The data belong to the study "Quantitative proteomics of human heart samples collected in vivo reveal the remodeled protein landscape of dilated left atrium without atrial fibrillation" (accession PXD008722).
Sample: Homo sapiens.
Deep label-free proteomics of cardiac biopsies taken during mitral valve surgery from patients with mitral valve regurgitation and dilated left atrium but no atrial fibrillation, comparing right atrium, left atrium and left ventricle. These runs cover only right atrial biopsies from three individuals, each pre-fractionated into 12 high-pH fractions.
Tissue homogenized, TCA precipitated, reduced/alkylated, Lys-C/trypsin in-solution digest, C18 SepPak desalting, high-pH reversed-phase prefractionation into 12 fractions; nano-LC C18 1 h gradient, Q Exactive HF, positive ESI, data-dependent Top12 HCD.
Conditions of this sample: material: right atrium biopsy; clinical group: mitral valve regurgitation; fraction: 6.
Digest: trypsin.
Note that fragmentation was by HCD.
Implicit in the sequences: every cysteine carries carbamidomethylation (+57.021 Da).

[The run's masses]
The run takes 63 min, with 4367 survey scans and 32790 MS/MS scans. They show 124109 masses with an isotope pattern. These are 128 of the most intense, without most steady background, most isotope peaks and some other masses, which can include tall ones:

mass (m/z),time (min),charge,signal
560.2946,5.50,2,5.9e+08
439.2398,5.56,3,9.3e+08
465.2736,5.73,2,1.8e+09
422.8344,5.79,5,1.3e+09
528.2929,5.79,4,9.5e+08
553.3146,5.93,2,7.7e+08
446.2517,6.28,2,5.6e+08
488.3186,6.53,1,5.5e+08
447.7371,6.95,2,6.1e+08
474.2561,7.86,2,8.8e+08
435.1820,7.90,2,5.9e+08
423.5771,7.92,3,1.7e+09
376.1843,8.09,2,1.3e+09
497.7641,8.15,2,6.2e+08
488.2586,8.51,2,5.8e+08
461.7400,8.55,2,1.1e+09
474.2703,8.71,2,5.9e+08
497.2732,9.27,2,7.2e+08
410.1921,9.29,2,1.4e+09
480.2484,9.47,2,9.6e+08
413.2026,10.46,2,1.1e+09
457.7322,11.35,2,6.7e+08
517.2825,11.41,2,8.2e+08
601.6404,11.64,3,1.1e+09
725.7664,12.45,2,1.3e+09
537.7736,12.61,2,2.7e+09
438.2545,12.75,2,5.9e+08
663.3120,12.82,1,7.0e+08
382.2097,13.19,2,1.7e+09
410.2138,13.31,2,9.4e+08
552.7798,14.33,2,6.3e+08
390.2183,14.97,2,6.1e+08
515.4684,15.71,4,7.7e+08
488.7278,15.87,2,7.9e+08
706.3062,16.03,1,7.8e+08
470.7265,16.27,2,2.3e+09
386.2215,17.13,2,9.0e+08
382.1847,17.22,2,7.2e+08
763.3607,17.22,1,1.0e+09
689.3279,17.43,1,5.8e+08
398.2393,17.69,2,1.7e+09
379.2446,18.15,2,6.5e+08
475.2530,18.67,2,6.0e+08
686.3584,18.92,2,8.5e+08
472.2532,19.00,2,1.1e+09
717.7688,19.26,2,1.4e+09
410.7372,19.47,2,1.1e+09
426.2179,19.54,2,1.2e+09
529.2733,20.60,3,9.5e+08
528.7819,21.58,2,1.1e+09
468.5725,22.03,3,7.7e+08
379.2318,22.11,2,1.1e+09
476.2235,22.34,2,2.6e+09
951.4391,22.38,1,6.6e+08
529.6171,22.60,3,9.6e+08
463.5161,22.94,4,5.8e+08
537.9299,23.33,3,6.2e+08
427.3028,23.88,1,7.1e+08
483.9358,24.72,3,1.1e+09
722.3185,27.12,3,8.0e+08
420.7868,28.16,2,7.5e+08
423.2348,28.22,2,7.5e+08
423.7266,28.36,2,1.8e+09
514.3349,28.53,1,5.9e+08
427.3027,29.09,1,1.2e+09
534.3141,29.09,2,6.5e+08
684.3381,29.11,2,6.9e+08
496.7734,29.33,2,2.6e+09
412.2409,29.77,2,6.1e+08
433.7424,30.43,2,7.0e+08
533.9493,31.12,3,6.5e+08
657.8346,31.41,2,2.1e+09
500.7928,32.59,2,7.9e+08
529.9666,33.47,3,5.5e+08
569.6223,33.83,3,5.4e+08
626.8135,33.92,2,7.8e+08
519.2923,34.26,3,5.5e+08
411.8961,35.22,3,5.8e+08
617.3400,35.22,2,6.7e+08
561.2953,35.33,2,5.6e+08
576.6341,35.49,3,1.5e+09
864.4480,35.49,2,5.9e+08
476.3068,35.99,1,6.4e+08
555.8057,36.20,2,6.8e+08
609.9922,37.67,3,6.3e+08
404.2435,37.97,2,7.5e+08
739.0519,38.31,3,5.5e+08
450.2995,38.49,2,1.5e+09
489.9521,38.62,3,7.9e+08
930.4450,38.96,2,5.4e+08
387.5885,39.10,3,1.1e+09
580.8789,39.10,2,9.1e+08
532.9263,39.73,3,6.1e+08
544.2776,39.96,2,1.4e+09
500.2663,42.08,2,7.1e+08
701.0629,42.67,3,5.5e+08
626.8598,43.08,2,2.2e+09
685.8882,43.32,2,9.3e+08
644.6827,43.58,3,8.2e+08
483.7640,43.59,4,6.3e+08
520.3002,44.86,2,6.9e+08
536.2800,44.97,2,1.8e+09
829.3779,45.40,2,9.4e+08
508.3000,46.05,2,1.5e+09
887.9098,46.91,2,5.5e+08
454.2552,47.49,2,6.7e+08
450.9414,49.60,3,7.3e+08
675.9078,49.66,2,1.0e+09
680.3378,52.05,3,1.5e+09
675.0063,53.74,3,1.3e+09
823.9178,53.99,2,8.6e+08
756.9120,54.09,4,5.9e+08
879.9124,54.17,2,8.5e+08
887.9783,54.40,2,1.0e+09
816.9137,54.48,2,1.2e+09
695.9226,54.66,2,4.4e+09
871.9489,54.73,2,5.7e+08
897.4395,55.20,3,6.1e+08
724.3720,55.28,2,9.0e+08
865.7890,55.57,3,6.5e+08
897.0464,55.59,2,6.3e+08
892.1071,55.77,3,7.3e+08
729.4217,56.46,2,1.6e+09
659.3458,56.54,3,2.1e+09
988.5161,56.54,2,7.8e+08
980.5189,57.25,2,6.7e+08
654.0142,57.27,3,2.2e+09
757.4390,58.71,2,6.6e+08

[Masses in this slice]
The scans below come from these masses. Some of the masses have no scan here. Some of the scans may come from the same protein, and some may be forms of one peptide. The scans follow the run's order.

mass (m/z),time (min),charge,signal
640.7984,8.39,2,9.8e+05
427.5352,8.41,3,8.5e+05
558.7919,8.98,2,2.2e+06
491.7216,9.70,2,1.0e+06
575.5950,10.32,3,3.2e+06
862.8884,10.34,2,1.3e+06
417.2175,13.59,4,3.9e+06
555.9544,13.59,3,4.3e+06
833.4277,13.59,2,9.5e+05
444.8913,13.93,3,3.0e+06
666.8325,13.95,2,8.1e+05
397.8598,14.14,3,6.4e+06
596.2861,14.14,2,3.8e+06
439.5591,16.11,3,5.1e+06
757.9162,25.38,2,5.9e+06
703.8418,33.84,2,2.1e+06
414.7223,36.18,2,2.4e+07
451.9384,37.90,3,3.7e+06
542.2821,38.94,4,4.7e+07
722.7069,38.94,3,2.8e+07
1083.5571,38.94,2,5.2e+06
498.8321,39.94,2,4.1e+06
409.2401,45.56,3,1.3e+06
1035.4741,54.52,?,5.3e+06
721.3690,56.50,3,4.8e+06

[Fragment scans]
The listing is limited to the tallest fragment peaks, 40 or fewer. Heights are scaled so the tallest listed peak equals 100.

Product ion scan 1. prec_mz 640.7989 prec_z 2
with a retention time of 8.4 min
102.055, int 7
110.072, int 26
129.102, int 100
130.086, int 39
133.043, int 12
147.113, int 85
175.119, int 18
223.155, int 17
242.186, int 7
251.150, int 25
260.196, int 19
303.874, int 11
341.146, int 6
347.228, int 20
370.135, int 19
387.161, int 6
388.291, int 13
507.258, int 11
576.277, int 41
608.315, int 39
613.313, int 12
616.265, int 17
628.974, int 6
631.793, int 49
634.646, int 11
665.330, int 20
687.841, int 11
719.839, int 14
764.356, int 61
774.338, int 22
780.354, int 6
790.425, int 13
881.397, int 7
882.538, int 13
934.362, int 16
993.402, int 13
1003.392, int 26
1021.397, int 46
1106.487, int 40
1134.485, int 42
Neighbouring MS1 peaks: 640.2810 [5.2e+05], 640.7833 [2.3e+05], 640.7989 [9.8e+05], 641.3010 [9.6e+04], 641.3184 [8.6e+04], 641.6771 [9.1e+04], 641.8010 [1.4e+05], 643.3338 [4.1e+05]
Top candidate: ENRTDSACSLK [near certain, 99%]
Protein: Nesprin-1 (SYNE1, Q8NF91)
Marked peaks: [(102.055, "a1"), (129.102, "y1-18"), (130.086, "y1-17"), (133.043, "Imm-C(cam)"), (147.113, "y1"), (242.186, "y2-18"), (260.196, "y2"), (347.228, "y3"), (507.258, "y4"), (576.277, "y10^2+"), (616.265, "b5"), (631.793, "p-18^2+"), (665.330, "y6"), (774.338, "b7"), (780.354, "y7"), (881.397, "y8"), (934.362, "b8"), (993.402, "a9"), (1003.392, "b9-18"), (1021.397, "b9"), (1106.487, "a10"), (1134.485, "b10")]

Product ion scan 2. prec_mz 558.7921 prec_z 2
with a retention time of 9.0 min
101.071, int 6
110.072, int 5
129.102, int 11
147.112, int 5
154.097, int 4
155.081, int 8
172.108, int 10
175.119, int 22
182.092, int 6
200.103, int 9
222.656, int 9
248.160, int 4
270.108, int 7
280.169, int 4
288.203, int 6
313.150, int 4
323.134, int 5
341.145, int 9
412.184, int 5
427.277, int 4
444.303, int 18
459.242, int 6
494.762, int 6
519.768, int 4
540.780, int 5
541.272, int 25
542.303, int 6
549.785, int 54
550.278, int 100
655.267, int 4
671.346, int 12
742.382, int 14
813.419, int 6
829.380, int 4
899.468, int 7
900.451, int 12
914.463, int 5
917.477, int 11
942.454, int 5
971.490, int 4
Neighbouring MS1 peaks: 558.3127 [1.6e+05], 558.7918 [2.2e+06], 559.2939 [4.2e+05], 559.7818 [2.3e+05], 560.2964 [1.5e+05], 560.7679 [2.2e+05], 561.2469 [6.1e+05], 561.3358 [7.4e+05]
Top candidate: QASAAEDRIR [near certain, 99%]
Protein: Lamin-B2 (LMNB2, Q03252)
Marked peaks: [(101.071, "a1"), (172.108, "a2"), (175.119, "y1"), (182.092, "b2-18"), (200.103, "b2"), (270.108, "b3-17"), (288.203, "y2"), (341.145, "b4-17"), (412.184, "b5-17"), (427.277, "y3-17"), (444.303, "y3"), (459.242, "y8^2+"), (494.762, "y9^2+"), (542.303, "y4-17"), (549.785, "p-18^2+"), (550.278, "p-17^2+"), (655.267, "b7-18"), (671.346, "y5-17"), (742.382, "y6-17"), (813.419, "y7-17"), (829.380, "b8"), (899.468, "y8-18"), (900.451, "y8-17"), (914.463, "a9"), (917.477, "y8"), (942.454, "b9"), (971.490, "y9-17")]

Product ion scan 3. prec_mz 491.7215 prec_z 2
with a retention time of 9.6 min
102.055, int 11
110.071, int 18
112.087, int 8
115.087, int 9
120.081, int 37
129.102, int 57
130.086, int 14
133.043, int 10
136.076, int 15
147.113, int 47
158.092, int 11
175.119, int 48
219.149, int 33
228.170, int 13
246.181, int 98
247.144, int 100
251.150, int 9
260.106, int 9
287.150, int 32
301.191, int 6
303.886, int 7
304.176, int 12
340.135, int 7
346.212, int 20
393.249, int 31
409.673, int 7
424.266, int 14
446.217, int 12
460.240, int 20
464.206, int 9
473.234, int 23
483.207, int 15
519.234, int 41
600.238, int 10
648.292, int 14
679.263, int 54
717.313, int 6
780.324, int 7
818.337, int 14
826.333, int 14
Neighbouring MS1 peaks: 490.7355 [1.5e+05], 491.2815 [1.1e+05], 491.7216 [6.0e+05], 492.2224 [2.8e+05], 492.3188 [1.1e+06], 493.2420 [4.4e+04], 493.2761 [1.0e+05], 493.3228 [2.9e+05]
Top candidate: FRCPSCR [very likely, 95%]
Protein: Tripartite motif-containing protein 55 (TRIM55, Q9BYV6) (or a close relative)
Marked peaks: [(112.087, "Imm-R-17"), (120.081, "Imm-F"), (133.043, "Imm-C(cam)"), (158.092, "y1-17"), (175.119, "y1"), (287.150, "b2-17"), (304.176, "b2"), (340.135, "y5^2+"), (409.673, "y6-17^2+"), (464.206, "b3"), (483.207, "p-17^2+"), (519.234, "y4"), (648.292, "b5"), (679.263, "y5"), (818.337, "y6-17")]

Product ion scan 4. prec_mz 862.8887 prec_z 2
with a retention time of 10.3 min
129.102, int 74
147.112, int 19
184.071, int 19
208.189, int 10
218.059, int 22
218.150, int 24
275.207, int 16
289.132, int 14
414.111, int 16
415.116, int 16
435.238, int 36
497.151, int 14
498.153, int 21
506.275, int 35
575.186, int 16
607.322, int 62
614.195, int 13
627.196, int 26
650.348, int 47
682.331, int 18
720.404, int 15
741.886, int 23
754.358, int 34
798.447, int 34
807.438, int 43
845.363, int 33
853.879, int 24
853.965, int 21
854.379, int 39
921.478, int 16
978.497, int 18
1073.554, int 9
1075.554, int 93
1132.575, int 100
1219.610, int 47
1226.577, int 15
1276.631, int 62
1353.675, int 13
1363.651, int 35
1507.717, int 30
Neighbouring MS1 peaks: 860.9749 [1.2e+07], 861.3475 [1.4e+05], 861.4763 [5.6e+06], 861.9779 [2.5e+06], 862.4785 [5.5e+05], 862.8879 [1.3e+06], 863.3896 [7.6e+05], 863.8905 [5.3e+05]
Top candidate: GCGSSGSGPGNSITACKK [near certain, 99%]
Protein: A-kinase anchor protein SPHKAP (SPHKAP, Q2M3C7)
Marked peaks: [(129.102, "y1-18"), (147.112, "y1"), (218.059, "b2"), (275.207, "y2"), (289.132, "internal CK"), (435.238, "y3"), (506.275, "y4"), (575.186, "b7-18"), (607.322, "y5"), (682.331, "y14^2+"), (720.404, "y6"), (754.358, "y16^2+"), (807.438, "y7"), (853.879, "p-18^2+"), (854.379, "p-17^2+"), (921.478, "y8"), (978.497, "y9"), (1075.554, "y10"), (1132.575, "y11"), (1219.610, "y12"), (1276.631, "y13"), (1363.651, "y14"), (1507.717, "y16")]

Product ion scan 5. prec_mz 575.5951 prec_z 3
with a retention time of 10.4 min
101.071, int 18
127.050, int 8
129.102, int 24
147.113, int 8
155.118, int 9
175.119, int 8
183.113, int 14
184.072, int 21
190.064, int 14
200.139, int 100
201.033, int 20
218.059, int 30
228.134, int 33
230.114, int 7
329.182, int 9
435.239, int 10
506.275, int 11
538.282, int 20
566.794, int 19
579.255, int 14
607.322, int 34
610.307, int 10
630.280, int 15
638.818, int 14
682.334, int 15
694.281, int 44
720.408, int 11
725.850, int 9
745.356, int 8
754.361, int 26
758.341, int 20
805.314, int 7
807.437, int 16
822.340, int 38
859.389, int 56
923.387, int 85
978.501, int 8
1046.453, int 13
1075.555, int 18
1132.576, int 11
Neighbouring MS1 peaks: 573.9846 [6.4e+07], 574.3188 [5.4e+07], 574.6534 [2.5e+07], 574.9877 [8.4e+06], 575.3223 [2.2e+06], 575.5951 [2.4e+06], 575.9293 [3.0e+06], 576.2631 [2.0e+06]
Same neutral mass as scan 4, at another charge and at about the same time. Recurring here: that scan's y5, y6, y7, y9, y10, y11, y14^2+ and y16^2+.
Top candidate: GCGSSGSGPGNSITACKK [near certain, 99%]
Protein: A-kinase anchor protein SPHKAP (SPHKAP, Q2M3C7)
Marked peaks: [(129.102, "y1-18"), (147.113, "y1"), (190.064, "a2"), (218.059, "b2"), (435.239, "y3"), (506.275, "y4"), (538.282, "y10^2+"), (566.794, "y11^2+"), (607.322, "y5"), (610.307, "y12^2+"), (638.818, "y13^2+"), (682.334, "y14^2+"), (720.408, "y6"), (725.850, "y15^2+"), (745.356, "y16-18^2+"), (754.361, "y16^2+"), (807.437, "y7"), (978.501, "y9"), (1075.555, "y10"), (1132.576, "y11")]
Likely co-fragmented peptide: NLTQDEM[Oxidation]QR/2 at m/z 575.76, with y1 175.119, b2 228.134, b3 329.182, y4 579.255, y5 694.281, y6 822.340, y7 923.387

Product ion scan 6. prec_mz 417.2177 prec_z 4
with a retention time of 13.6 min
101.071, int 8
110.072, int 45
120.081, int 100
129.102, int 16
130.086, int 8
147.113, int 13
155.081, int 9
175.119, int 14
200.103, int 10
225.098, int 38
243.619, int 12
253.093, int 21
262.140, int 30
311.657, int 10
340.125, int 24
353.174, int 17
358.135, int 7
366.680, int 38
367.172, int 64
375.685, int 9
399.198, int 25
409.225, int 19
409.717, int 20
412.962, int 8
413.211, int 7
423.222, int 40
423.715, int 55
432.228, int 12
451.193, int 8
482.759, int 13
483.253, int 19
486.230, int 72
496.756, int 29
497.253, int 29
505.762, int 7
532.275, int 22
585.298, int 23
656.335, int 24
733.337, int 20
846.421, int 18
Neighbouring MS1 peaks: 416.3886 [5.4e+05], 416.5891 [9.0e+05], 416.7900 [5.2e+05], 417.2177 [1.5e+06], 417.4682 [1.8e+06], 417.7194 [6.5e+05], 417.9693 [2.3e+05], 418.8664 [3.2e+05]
Top candidate: QAHREQLFAVSHDK [near certain, 99%]
Protein: Presequence protease, mitochondrial (PITRM1, Q5JRX3)
Marked peaks: [(101.071, "a1"), (110.072, "Imm-H"), (120.081, "Imm-F"), (129.102, "y1-18"), (130.086, "y1-17"), (147.113, "y1"), (200.103, "b2"), (225.098, "internal SH"), (243.619, "y4^2+"), (253.093, "internal HD"), (262.140, "y2"), (311.657, "b5^2+"), (340.125, "internal SHD"), (366.680, "b6-18^2+"), (367.172, "b6-17^2+"), (375.685, "b6^2+"), (399.198, "y3"), (412.962, "p-17^4+"), (413.211, "p-17^4+ isotope"), (423.222, "b11^3+"), (423.715, "b7-17^2+"), (432.228, "b7^2+"), (486.230, "y4"), (496.756, "b8-18^2+"), (497.253, "b8-17^2+"), (505.762, "b8^2+"), (532.275, "b9-18^2+"), (585.298, "y5"), (656.335, "y6"), (733.337, "b6-17"), (846.421, "b7-17")]

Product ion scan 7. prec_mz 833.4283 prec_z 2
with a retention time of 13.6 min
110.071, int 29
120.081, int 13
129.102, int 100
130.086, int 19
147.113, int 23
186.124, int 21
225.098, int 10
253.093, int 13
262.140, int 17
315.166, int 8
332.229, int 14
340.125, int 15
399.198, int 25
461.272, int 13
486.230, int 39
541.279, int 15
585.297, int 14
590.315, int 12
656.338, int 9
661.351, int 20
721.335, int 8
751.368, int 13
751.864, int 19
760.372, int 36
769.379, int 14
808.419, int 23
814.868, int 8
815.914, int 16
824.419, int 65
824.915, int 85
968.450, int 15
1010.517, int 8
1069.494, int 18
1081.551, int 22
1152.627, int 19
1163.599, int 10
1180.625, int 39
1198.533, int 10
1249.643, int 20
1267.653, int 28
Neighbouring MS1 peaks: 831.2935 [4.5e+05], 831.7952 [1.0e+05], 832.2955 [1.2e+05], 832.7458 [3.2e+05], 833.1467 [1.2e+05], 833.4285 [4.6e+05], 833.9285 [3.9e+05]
Same neutral mass as scan 6, at another charge and at about the same time. Shared peaks include that scan's y1, y2, y3, y4, y5 and y6.
Top candidate: QAHREQLFAVSHDK [very likely, 90%]
Protein: Presequence protease, mitochondrial (PITRM1, Q5JRX3)
Marked peaks: [(110.071, "Imm-H"), (120.081, "Imm-F"), (129.102, "y1-18"), (130.086, "y1-17"), (147.113, "y1"), (225.098, "internal SH"), (253.093, "internal HD"), (262.140, "y2"), (340.125, "internal SHD"), (399.198, "y3"), (486.230, "y4"), (541.279, "b9^2+"), (585.297, "y5"), (656.338, "y6"), (751.368, "b13-18^2+"), (751.864, "b13-17^2+"), (760.372, "b13^2+"), (824.419, "p-18^2+"), (824.915, "p-17^2+"), (1010.517, "b8"), (1081.551, "b9"), (1152.627, "a10"), (1163.599, "b10-17"), (1180.625, "b10"), (1249.643, "b11-18"), (1267.653, "b11")]

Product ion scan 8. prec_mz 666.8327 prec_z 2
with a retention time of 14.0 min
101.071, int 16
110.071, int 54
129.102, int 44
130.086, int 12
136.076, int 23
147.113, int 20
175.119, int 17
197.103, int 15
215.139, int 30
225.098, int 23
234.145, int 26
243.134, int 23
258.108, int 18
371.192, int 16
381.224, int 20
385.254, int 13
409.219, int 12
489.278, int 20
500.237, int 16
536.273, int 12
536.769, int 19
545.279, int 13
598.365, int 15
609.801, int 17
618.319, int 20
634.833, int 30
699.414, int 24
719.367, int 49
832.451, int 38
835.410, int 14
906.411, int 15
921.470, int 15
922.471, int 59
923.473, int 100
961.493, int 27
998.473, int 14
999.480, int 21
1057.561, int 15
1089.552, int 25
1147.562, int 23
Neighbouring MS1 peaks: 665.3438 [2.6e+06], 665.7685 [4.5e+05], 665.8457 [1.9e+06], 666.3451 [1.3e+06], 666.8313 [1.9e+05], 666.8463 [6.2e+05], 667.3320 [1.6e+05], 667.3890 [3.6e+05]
Top candidate: M[Oxidation]QDDKTGGVPIR [very likely, 90%]
Protein: Regulator of G-protein signaling 6 (RGS6, P49758)
Marked peaks: [(101.071, "Imm-Q"), (175.119, "y1"), (385.254, "y3"), (598.365, "y6"), (634.833, "p-64^2+"), (699.414, "y7"), (1057.561, "y10")]

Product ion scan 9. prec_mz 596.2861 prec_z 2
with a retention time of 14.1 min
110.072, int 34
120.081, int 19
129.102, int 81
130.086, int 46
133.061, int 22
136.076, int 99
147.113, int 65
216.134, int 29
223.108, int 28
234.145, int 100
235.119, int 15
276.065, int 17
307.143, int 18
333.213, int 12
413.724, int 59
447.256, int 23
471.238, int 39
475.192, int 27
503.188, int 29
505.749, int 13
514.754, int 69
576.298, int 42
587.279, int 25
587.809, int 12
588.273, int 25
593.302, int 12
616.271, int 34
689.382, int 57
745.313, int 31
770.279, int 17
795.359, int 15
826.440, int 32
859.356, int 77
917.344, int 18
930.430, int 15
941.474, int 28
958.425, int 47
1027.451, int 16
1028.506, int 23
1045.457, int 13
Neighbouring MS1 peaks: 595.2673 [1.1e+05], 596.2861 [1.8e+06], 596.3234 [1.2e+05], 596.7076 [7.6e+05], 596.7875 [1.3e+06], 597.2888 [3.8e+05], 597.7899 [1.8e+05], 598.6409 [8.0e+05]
Top candidate: YSDHLENVSK [near certain, 99%]
Protein: Tripartite motif-containing protein 55 (TRIM55, Q9BYV6)
Marked peaks: [(110.072, "Imm-H"), (129.102, "y1-18"), (130.086, "y1-17"), (136.076, "Imm-Y"), (147.113, "y1"), (216.134, "y2-18"), (223.108, "a2"), (234.145, "y2"), (333.213, "y3"), (413.724, "y7^2+"), (447.256, "y4"), (471.238, "y8^2+"), (475.192, "a4"), (503.188, "b4"), (505.749, "y9-18^2+"), (514.754, "y9^2+"), (576.298, "y5"), (587.279, "p-18^2+"), (588.273, "a5"), (616.271, "b5"), (689.382, "y6"), (745.313, "b6"), (826.440, "y7"), (859.356, "b7"), (930.430, "a8"), (941.474, "y8"), (958.425, "b8"), (1027.451, "b9-18"), (1028.506, "y9"), (1045.457, "b9")]

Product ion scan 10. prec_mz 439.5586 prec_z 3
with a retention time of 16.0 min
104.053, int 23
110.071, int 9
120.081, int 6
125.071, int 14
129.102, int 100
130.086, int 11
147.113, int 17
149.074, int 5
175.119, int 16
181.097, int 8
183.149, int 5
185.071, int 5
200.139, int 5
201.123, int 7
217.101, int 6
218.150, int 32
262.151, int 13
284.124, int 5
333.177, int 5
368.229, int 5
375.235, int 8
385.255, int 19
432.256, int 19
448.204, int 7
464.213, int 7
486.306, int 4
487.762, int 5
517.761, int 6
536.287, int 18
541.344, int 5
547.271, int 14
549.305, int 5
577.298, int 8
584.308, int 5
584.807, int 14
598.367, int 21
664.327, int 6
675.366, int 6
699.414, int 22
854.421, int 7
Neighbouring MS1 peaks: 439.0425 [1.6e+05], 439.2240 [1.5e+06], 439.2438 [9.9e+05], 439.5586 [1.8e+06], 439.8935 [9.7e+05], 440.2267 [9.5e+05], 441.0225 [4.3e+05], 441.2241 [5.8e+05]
Relative to scan 8, this peptide measures about 16.00 Da lighter. Shared peaks include scan 8's y1, y3, y6 and y7.
Top candidate: MQDDKTGGVPIR [very likely, 90%]
Protein: Regulator of G-protein signaling 6 (RGS6, P49758)
Marked peaks: [(104.053, "Imm-M"), (175.119, "y1"), (368.229, "y3-17"), (385.255, "y3"), (541.344, "y5"), (584.308, "y11-18^2+"), (598.367, "y6"), (699.414, "y7")]
Likely co-fragmented peptide: M[Oxidation]PPGEIKVDDAK/3 at m/z 439.22, with y1 147.113, y2 218.150, y3 333.177, y4 448.204, y5 547.271, y6 675.366

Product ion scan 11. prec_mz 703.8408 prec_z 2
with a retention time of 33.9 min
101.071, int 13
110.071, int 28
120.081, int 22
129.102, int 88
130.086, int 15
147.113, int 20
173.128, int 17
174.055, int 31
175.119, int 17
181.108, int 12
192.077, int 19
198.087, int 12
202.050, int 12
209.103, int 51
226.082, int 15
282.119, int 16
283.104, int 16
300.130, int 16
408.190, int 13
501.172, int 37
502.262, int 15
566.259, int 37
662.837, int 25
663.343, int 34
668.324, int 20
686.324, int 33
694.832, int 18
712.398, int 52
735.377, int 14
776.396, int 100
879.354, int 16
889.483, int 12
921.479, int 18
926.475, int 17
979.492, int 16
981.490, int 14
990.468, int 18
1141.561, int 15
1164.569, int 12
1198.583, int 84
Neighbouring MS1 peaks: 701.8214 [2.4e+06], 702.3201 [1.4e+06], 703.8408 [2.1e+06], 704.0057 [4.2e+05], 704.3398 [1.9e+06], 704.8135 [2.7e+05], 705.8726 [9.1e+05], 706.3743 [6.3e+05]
Top candidate: QNGW[Dioxidation]LPISAM[Oxidation]NK [very likely, 90%]
Protein: NADH dehydrogenase [ubiquinone] flavoprotein 2, mitochondrial (NDUFV2, P19404)
Marked peaks: [(101.071, "a1"), (129.102, "y1-18"), (130.086, "y1-17"), (147.113, "y1"), (226.082, "b2-17"), (282.119, "b3-18"), (283.104, "b3-17"), (300.130, "b3"), (408.190, "y3"), (501.172, "b4-17"), (502.262, "y5-64"), (566.259, "y5"), (694.832, "p-18^2+"), (712.398, "y7-64"), (776.396, "y7"), (889.483, "y8"), (1164.569, "y10")]

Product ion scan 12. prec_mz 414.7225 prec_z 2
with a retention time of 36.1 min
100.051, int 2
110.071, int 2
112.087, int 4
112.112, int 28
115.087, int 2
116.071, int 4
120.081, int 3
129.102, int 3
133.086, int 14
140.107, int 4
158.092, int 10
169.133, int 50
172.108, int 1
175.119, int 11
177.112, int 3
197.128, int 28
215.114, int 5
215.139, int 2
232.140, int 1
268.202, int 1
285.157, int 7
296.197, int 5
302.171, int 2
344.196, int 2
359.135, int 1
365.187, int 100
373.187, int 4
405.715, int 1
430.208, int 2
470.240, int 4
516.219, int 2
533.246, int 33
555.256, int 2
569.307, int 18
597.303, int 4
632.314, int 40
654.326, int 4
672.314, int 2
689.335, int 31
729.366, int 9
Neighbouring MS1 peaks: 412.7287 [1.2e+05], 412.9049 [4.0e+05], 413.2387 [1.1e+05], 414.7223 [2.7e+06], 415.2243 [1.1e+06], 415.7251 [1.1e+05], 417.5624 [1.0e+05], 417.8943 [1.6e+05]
Top candidate: none found

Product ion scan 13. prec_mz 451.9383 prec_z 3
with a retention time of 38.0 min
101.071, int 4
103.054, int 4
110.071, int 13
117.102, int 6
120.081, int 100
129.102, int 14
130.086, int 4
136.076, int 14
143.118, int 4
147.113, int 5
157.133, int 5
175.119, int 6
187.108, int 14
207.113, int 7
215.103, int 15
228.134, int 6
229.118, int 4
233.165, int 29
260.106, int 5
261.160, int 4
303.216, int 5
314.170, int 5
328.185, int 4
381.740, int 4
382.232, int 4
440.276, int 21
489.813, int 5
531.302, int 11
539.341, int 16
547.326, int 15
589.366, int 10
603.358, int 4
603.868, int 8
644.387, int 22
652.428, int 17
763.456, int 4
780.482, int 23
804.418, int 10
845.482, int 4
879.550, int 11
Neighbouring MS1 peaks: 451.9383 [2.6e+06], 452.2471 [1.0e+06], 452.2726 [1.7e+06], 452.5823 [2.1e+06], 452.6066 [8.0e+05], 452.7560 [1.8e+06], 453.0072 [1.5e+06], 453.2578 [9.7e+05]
Top candidate: FLDVVQLVHRK [near certain, 99%]
Protein: A-kinase anchor protein SPHKAP (SPHKAP, Q2M3C7)
Marked peaks: [(101.071, "Imm-Q"), (110.071, "Imm-H"), (120.081, "Imm-F"), (129.102, "y1-18"), (130.086, "y1-17"), (147.113, "y1"), (187.108, "internal DV-28"), (215.103, "internal DV"), (228.134, "internal VQ"), (229.118, "internal LD"), (233.165, "a2"), (261.160, "b2"), (303.216, "y2"), (314.170, "internal DVV"), (328.185, "internal LDV"), (382.232, "y6-17^2+"), (440.276, "y3"), (489.813, "y8^2+"), (539.341, "y4"), (547.326, "y9^2+"), (603.868, "y10^2+"), (652.428, "y5"), (763.456, "y6-17"), (780.482, "y6"), (879.550, "y7")]

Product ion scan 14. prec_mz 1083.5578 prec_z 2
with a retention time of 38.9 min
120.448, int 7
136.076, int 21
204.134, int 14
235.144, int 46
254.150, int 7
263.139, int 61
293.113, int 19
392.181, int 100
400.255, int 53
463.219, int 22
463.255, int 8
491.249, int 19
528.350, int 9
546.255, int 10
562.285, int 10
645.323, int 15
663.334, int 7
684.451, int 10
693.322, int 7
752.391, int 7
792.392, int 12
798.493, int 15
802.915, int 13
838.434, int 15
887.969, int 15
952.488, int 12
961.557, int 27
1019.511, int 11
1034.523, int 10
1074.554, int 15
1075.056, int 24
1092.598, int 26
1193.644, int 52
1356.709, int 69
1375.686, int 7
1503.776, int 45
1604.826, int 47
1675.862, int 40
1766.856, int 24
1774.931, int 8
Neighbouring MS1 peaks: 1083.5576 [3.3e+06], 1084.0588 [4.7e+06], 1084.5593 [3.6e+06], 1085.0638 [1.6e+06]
Top candidate: VYEVATFYTMYNRKPVGK [near certain, 99%]
Protein: NADH dehydrogenase [ubiquinone] flavoprotein 2, mitochondrial (NDUFV2, P19404)
Marked peaks: [(136.076, "Imm-Y"), (204.134, "y2"), (235.144, "a2"), (254.150, "internal PVG"), (263.139, "b2"), (293.113, "internal YE"), (392.181, "b3"), (400.255, "y4"), (463.219, "internal YEVA"), (463.255, "a4"), (491.249, "b4"), (528.350, "y5"), (562.285, "b5"), (645.323, "b6-18"), (663.334, "b6"), (684.451, "y6"), (752.391, "y12^2+"), (792.392, "b7-18"), (798.493, "y7"), (802.915, "y13^2+"), (838.434, "y14^2+"), (887.969, "y15^2+"), (952.488, "y16^2+"), (961.557, "y8"), (1074.554, "p-18^2+"), (1075.056, "p-18^2+ isotope"), (1092.598, "y9"), (1193.644, "y10"), (1356.709, "y11"), (1503.776, "y12"), (1604.826, "y13"), (1675.862, "y14"), (1766.856, "b14"), (1774.931, "y15")]

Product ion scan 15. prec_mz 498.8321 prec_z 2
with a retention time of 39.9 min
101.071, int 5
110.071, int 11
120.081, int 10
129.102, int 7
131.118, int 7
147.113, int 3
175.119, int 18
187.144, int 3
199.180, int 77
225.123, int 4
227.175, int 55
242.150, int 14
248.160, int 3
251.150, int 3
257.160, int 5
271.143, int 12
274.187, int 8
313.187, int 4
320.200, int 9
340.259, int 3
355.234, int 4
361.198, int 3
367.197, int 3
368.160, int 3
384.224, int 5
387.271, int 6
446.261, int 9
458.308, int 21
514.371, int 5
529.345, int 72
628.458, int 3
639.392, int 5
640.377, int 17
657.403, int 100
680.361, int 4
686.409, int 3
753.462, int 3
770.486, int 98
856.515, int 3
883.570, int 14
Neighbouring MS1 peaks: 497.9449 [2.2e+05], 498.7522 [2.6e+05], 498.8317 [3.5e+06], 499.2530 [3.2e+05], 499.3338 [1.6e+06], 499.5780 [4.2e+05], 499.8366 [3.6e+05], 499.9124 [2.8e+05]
Top candidate: LLIQAAIVR [near certain, 99%]
Protein: Cullin-1 (CUL1, Q13616)
Marked peaks: [(101.071, "Imm-Q"), (175.119, "y1"), (199.180, "a2"), (227.175, "b2"), (242.150, "internal IQ"), (257.160, "y2-17"), (274.187, "y2"), (313.187, "internal IQA"), (340.259, "b3"), (355.234, "internal LIQ"), (384.224, "internal IQAA"), (387.271, "y3"), (458.308, "y4"), (529.345, "y5"), (640.377, "y6-17"), (657.403, "y6"), (753.462, "y7-17"), (770.486, "y7"), (883.570, "y8")]

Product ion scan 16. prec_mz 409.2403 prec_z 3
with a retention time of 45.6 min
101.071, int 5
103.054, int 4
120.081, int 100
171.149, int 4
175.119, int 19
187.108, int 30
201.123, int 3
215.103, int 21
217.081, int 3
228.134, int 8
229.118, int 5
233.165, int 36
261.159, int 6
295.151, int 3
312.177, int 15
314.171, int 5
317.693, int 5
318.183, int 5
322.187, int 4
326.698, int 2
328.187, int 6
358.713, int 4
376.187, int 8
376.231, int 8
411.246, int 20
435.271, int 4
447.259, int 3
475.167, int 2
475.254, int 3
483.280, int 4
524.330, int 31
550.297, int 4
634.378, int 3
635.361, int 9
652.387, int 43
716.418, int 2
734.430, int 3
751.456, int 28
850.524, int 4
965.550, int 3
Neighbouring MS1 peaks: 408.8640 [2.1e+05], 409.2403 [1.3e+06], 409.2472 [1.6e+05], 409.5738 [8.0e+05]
Against scan 13, this peptide measures about 128.09 Da lighter. Recurring here: that scan's b2. Shifted by that mass: scan 13's y2 to 175.119 (y1 here), y3 to 312.177 (y2 here), y4 to 411.246 (y3 here), y5 to 524.330 (y4 here), y6 to 652.387 (y5 here).
Top candidate: FLDVVQLVHR [near certain, 99%]
Protein: A-kinase anchor protein SPHKAP (SPHKAP, Q2M3C7)
Marked peaks: [(101.071, "Imm-Q"), (120.081, "Imm-F"), (175.119, "y1"), (187.108, "internal DV-28"), (201.123, "internal LD-28"), (215.103, "internal DV"), (228.134, "internal VQ"), (229.118, "internal LD"), (233.165, "a2"), (261.159, "b2"), (295.151, "y2-17"), (312.177, "y2"), (314.171, "internal DVV"), (318.183, "y5-17^2+"), (326.698, "y5^2+"), (328.187, "internal LDV"), (376.187, "b3"), (376.231, "y6^2+"), (411.246, "y3"), (447.259, "a4"), (475.254, "b4"), (483.280, "y8^2+"), (524.330, "y4"), (635.361, "y5-17"), (652.387, "y5"), (734.430, "y6-17"), (751.456, "y6"), (850.524, "y7"), (965.550, "y8")]

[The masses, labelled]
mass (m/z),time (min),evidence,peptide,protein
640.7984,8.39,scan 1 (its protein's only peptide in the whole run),ENRTDSACSLK,SYNE1 (rests on one peptide)
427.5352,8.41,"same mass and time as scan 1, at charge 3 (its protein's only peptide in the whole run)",ENRTDSACSLK,SYNE1 (rests on one peptide)
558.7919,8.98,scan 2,QASAAEDRIR,LMNB2
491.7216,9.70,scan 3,FRCPSCR,TRIM55 (or a close relative)
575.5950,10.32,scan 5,GCGSSGSGPGNSITACKK,SPHKAP
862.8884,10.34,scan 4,GCGSSGSGPGNSITACKK,SPHKAP
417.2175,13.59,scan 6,QAHREQLFAVSHDK,PITRM1
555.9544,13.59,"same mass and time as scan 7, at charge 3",QAHREQLFAVSHDK,PITRM1
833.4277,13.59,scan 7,QAHREQLFAVSHDK,PITRM1
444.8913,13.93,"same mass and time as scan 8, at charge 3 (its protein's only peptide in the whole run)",M[Oxidation]QDDKTGGVPIR,RGS6 (rests on one peptide)
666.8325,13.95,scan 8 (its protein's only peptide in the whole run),M[Oxidation]QDDKTGGVPIR,RGS6 (rests on one peptide)
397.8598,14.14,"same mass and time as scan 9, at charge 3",YSDHLENVSK,TRIM55
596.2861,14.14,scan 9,YSDHLENVSK,TRIM55
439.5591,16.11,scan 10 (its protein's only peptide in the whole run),MQDDKTGGVPIR,RGS6 (rests on one peptide)
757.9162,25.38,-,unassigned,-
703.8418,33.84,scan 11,QNGW[Dioxidation]LPISAM[Oxidation]NK,NDUFV2
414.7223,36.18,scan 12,unassigned,-
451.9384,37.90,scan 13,FLDVVQLVHRK,SPHKAP
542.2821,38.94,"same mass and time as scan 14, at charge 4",VYEVATFYTMYNRKPVGK,NDUFV2
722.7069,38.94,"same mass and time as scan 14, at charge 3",VYEVATFYTMYNRKPVGK,NDUFV2
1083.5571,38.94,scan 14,VYEVATFYTMYNRKPVGK,NDUFV2
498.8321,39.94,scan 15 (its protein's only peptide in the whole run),LLIQAAIVR,CUL1 (rests on one peptide)
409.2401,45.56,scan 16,FLDVVQLVHR,SPHKAP
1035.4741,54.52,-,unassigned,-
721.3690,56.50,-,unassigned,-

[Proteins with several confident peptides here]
- Scans 3 and 9: 2 peptides of Tripartite motif-containing protein 55 (TRIM55, Q9BYV6). These scans cover residues 76-82 and 251-260 of its 548 residues. 1 of the peptides could also come from a close relative.
- Scans 4, 5, 13 and 16: 3 peptides of A-kinase anchor protein SPHKAP (SPHKAP, Q2M3C7). These scans cover residues 29-46 and 1654-1664 of its 1700 residues.
- Scans 11 and 14: 2 peptides of NADH dehydrogenase [ubiquinone] flavoprotein 2, mitochondrial (NDUFV2, P19404). These scans cover residues 89-100 and 112-129 of its 249 residues.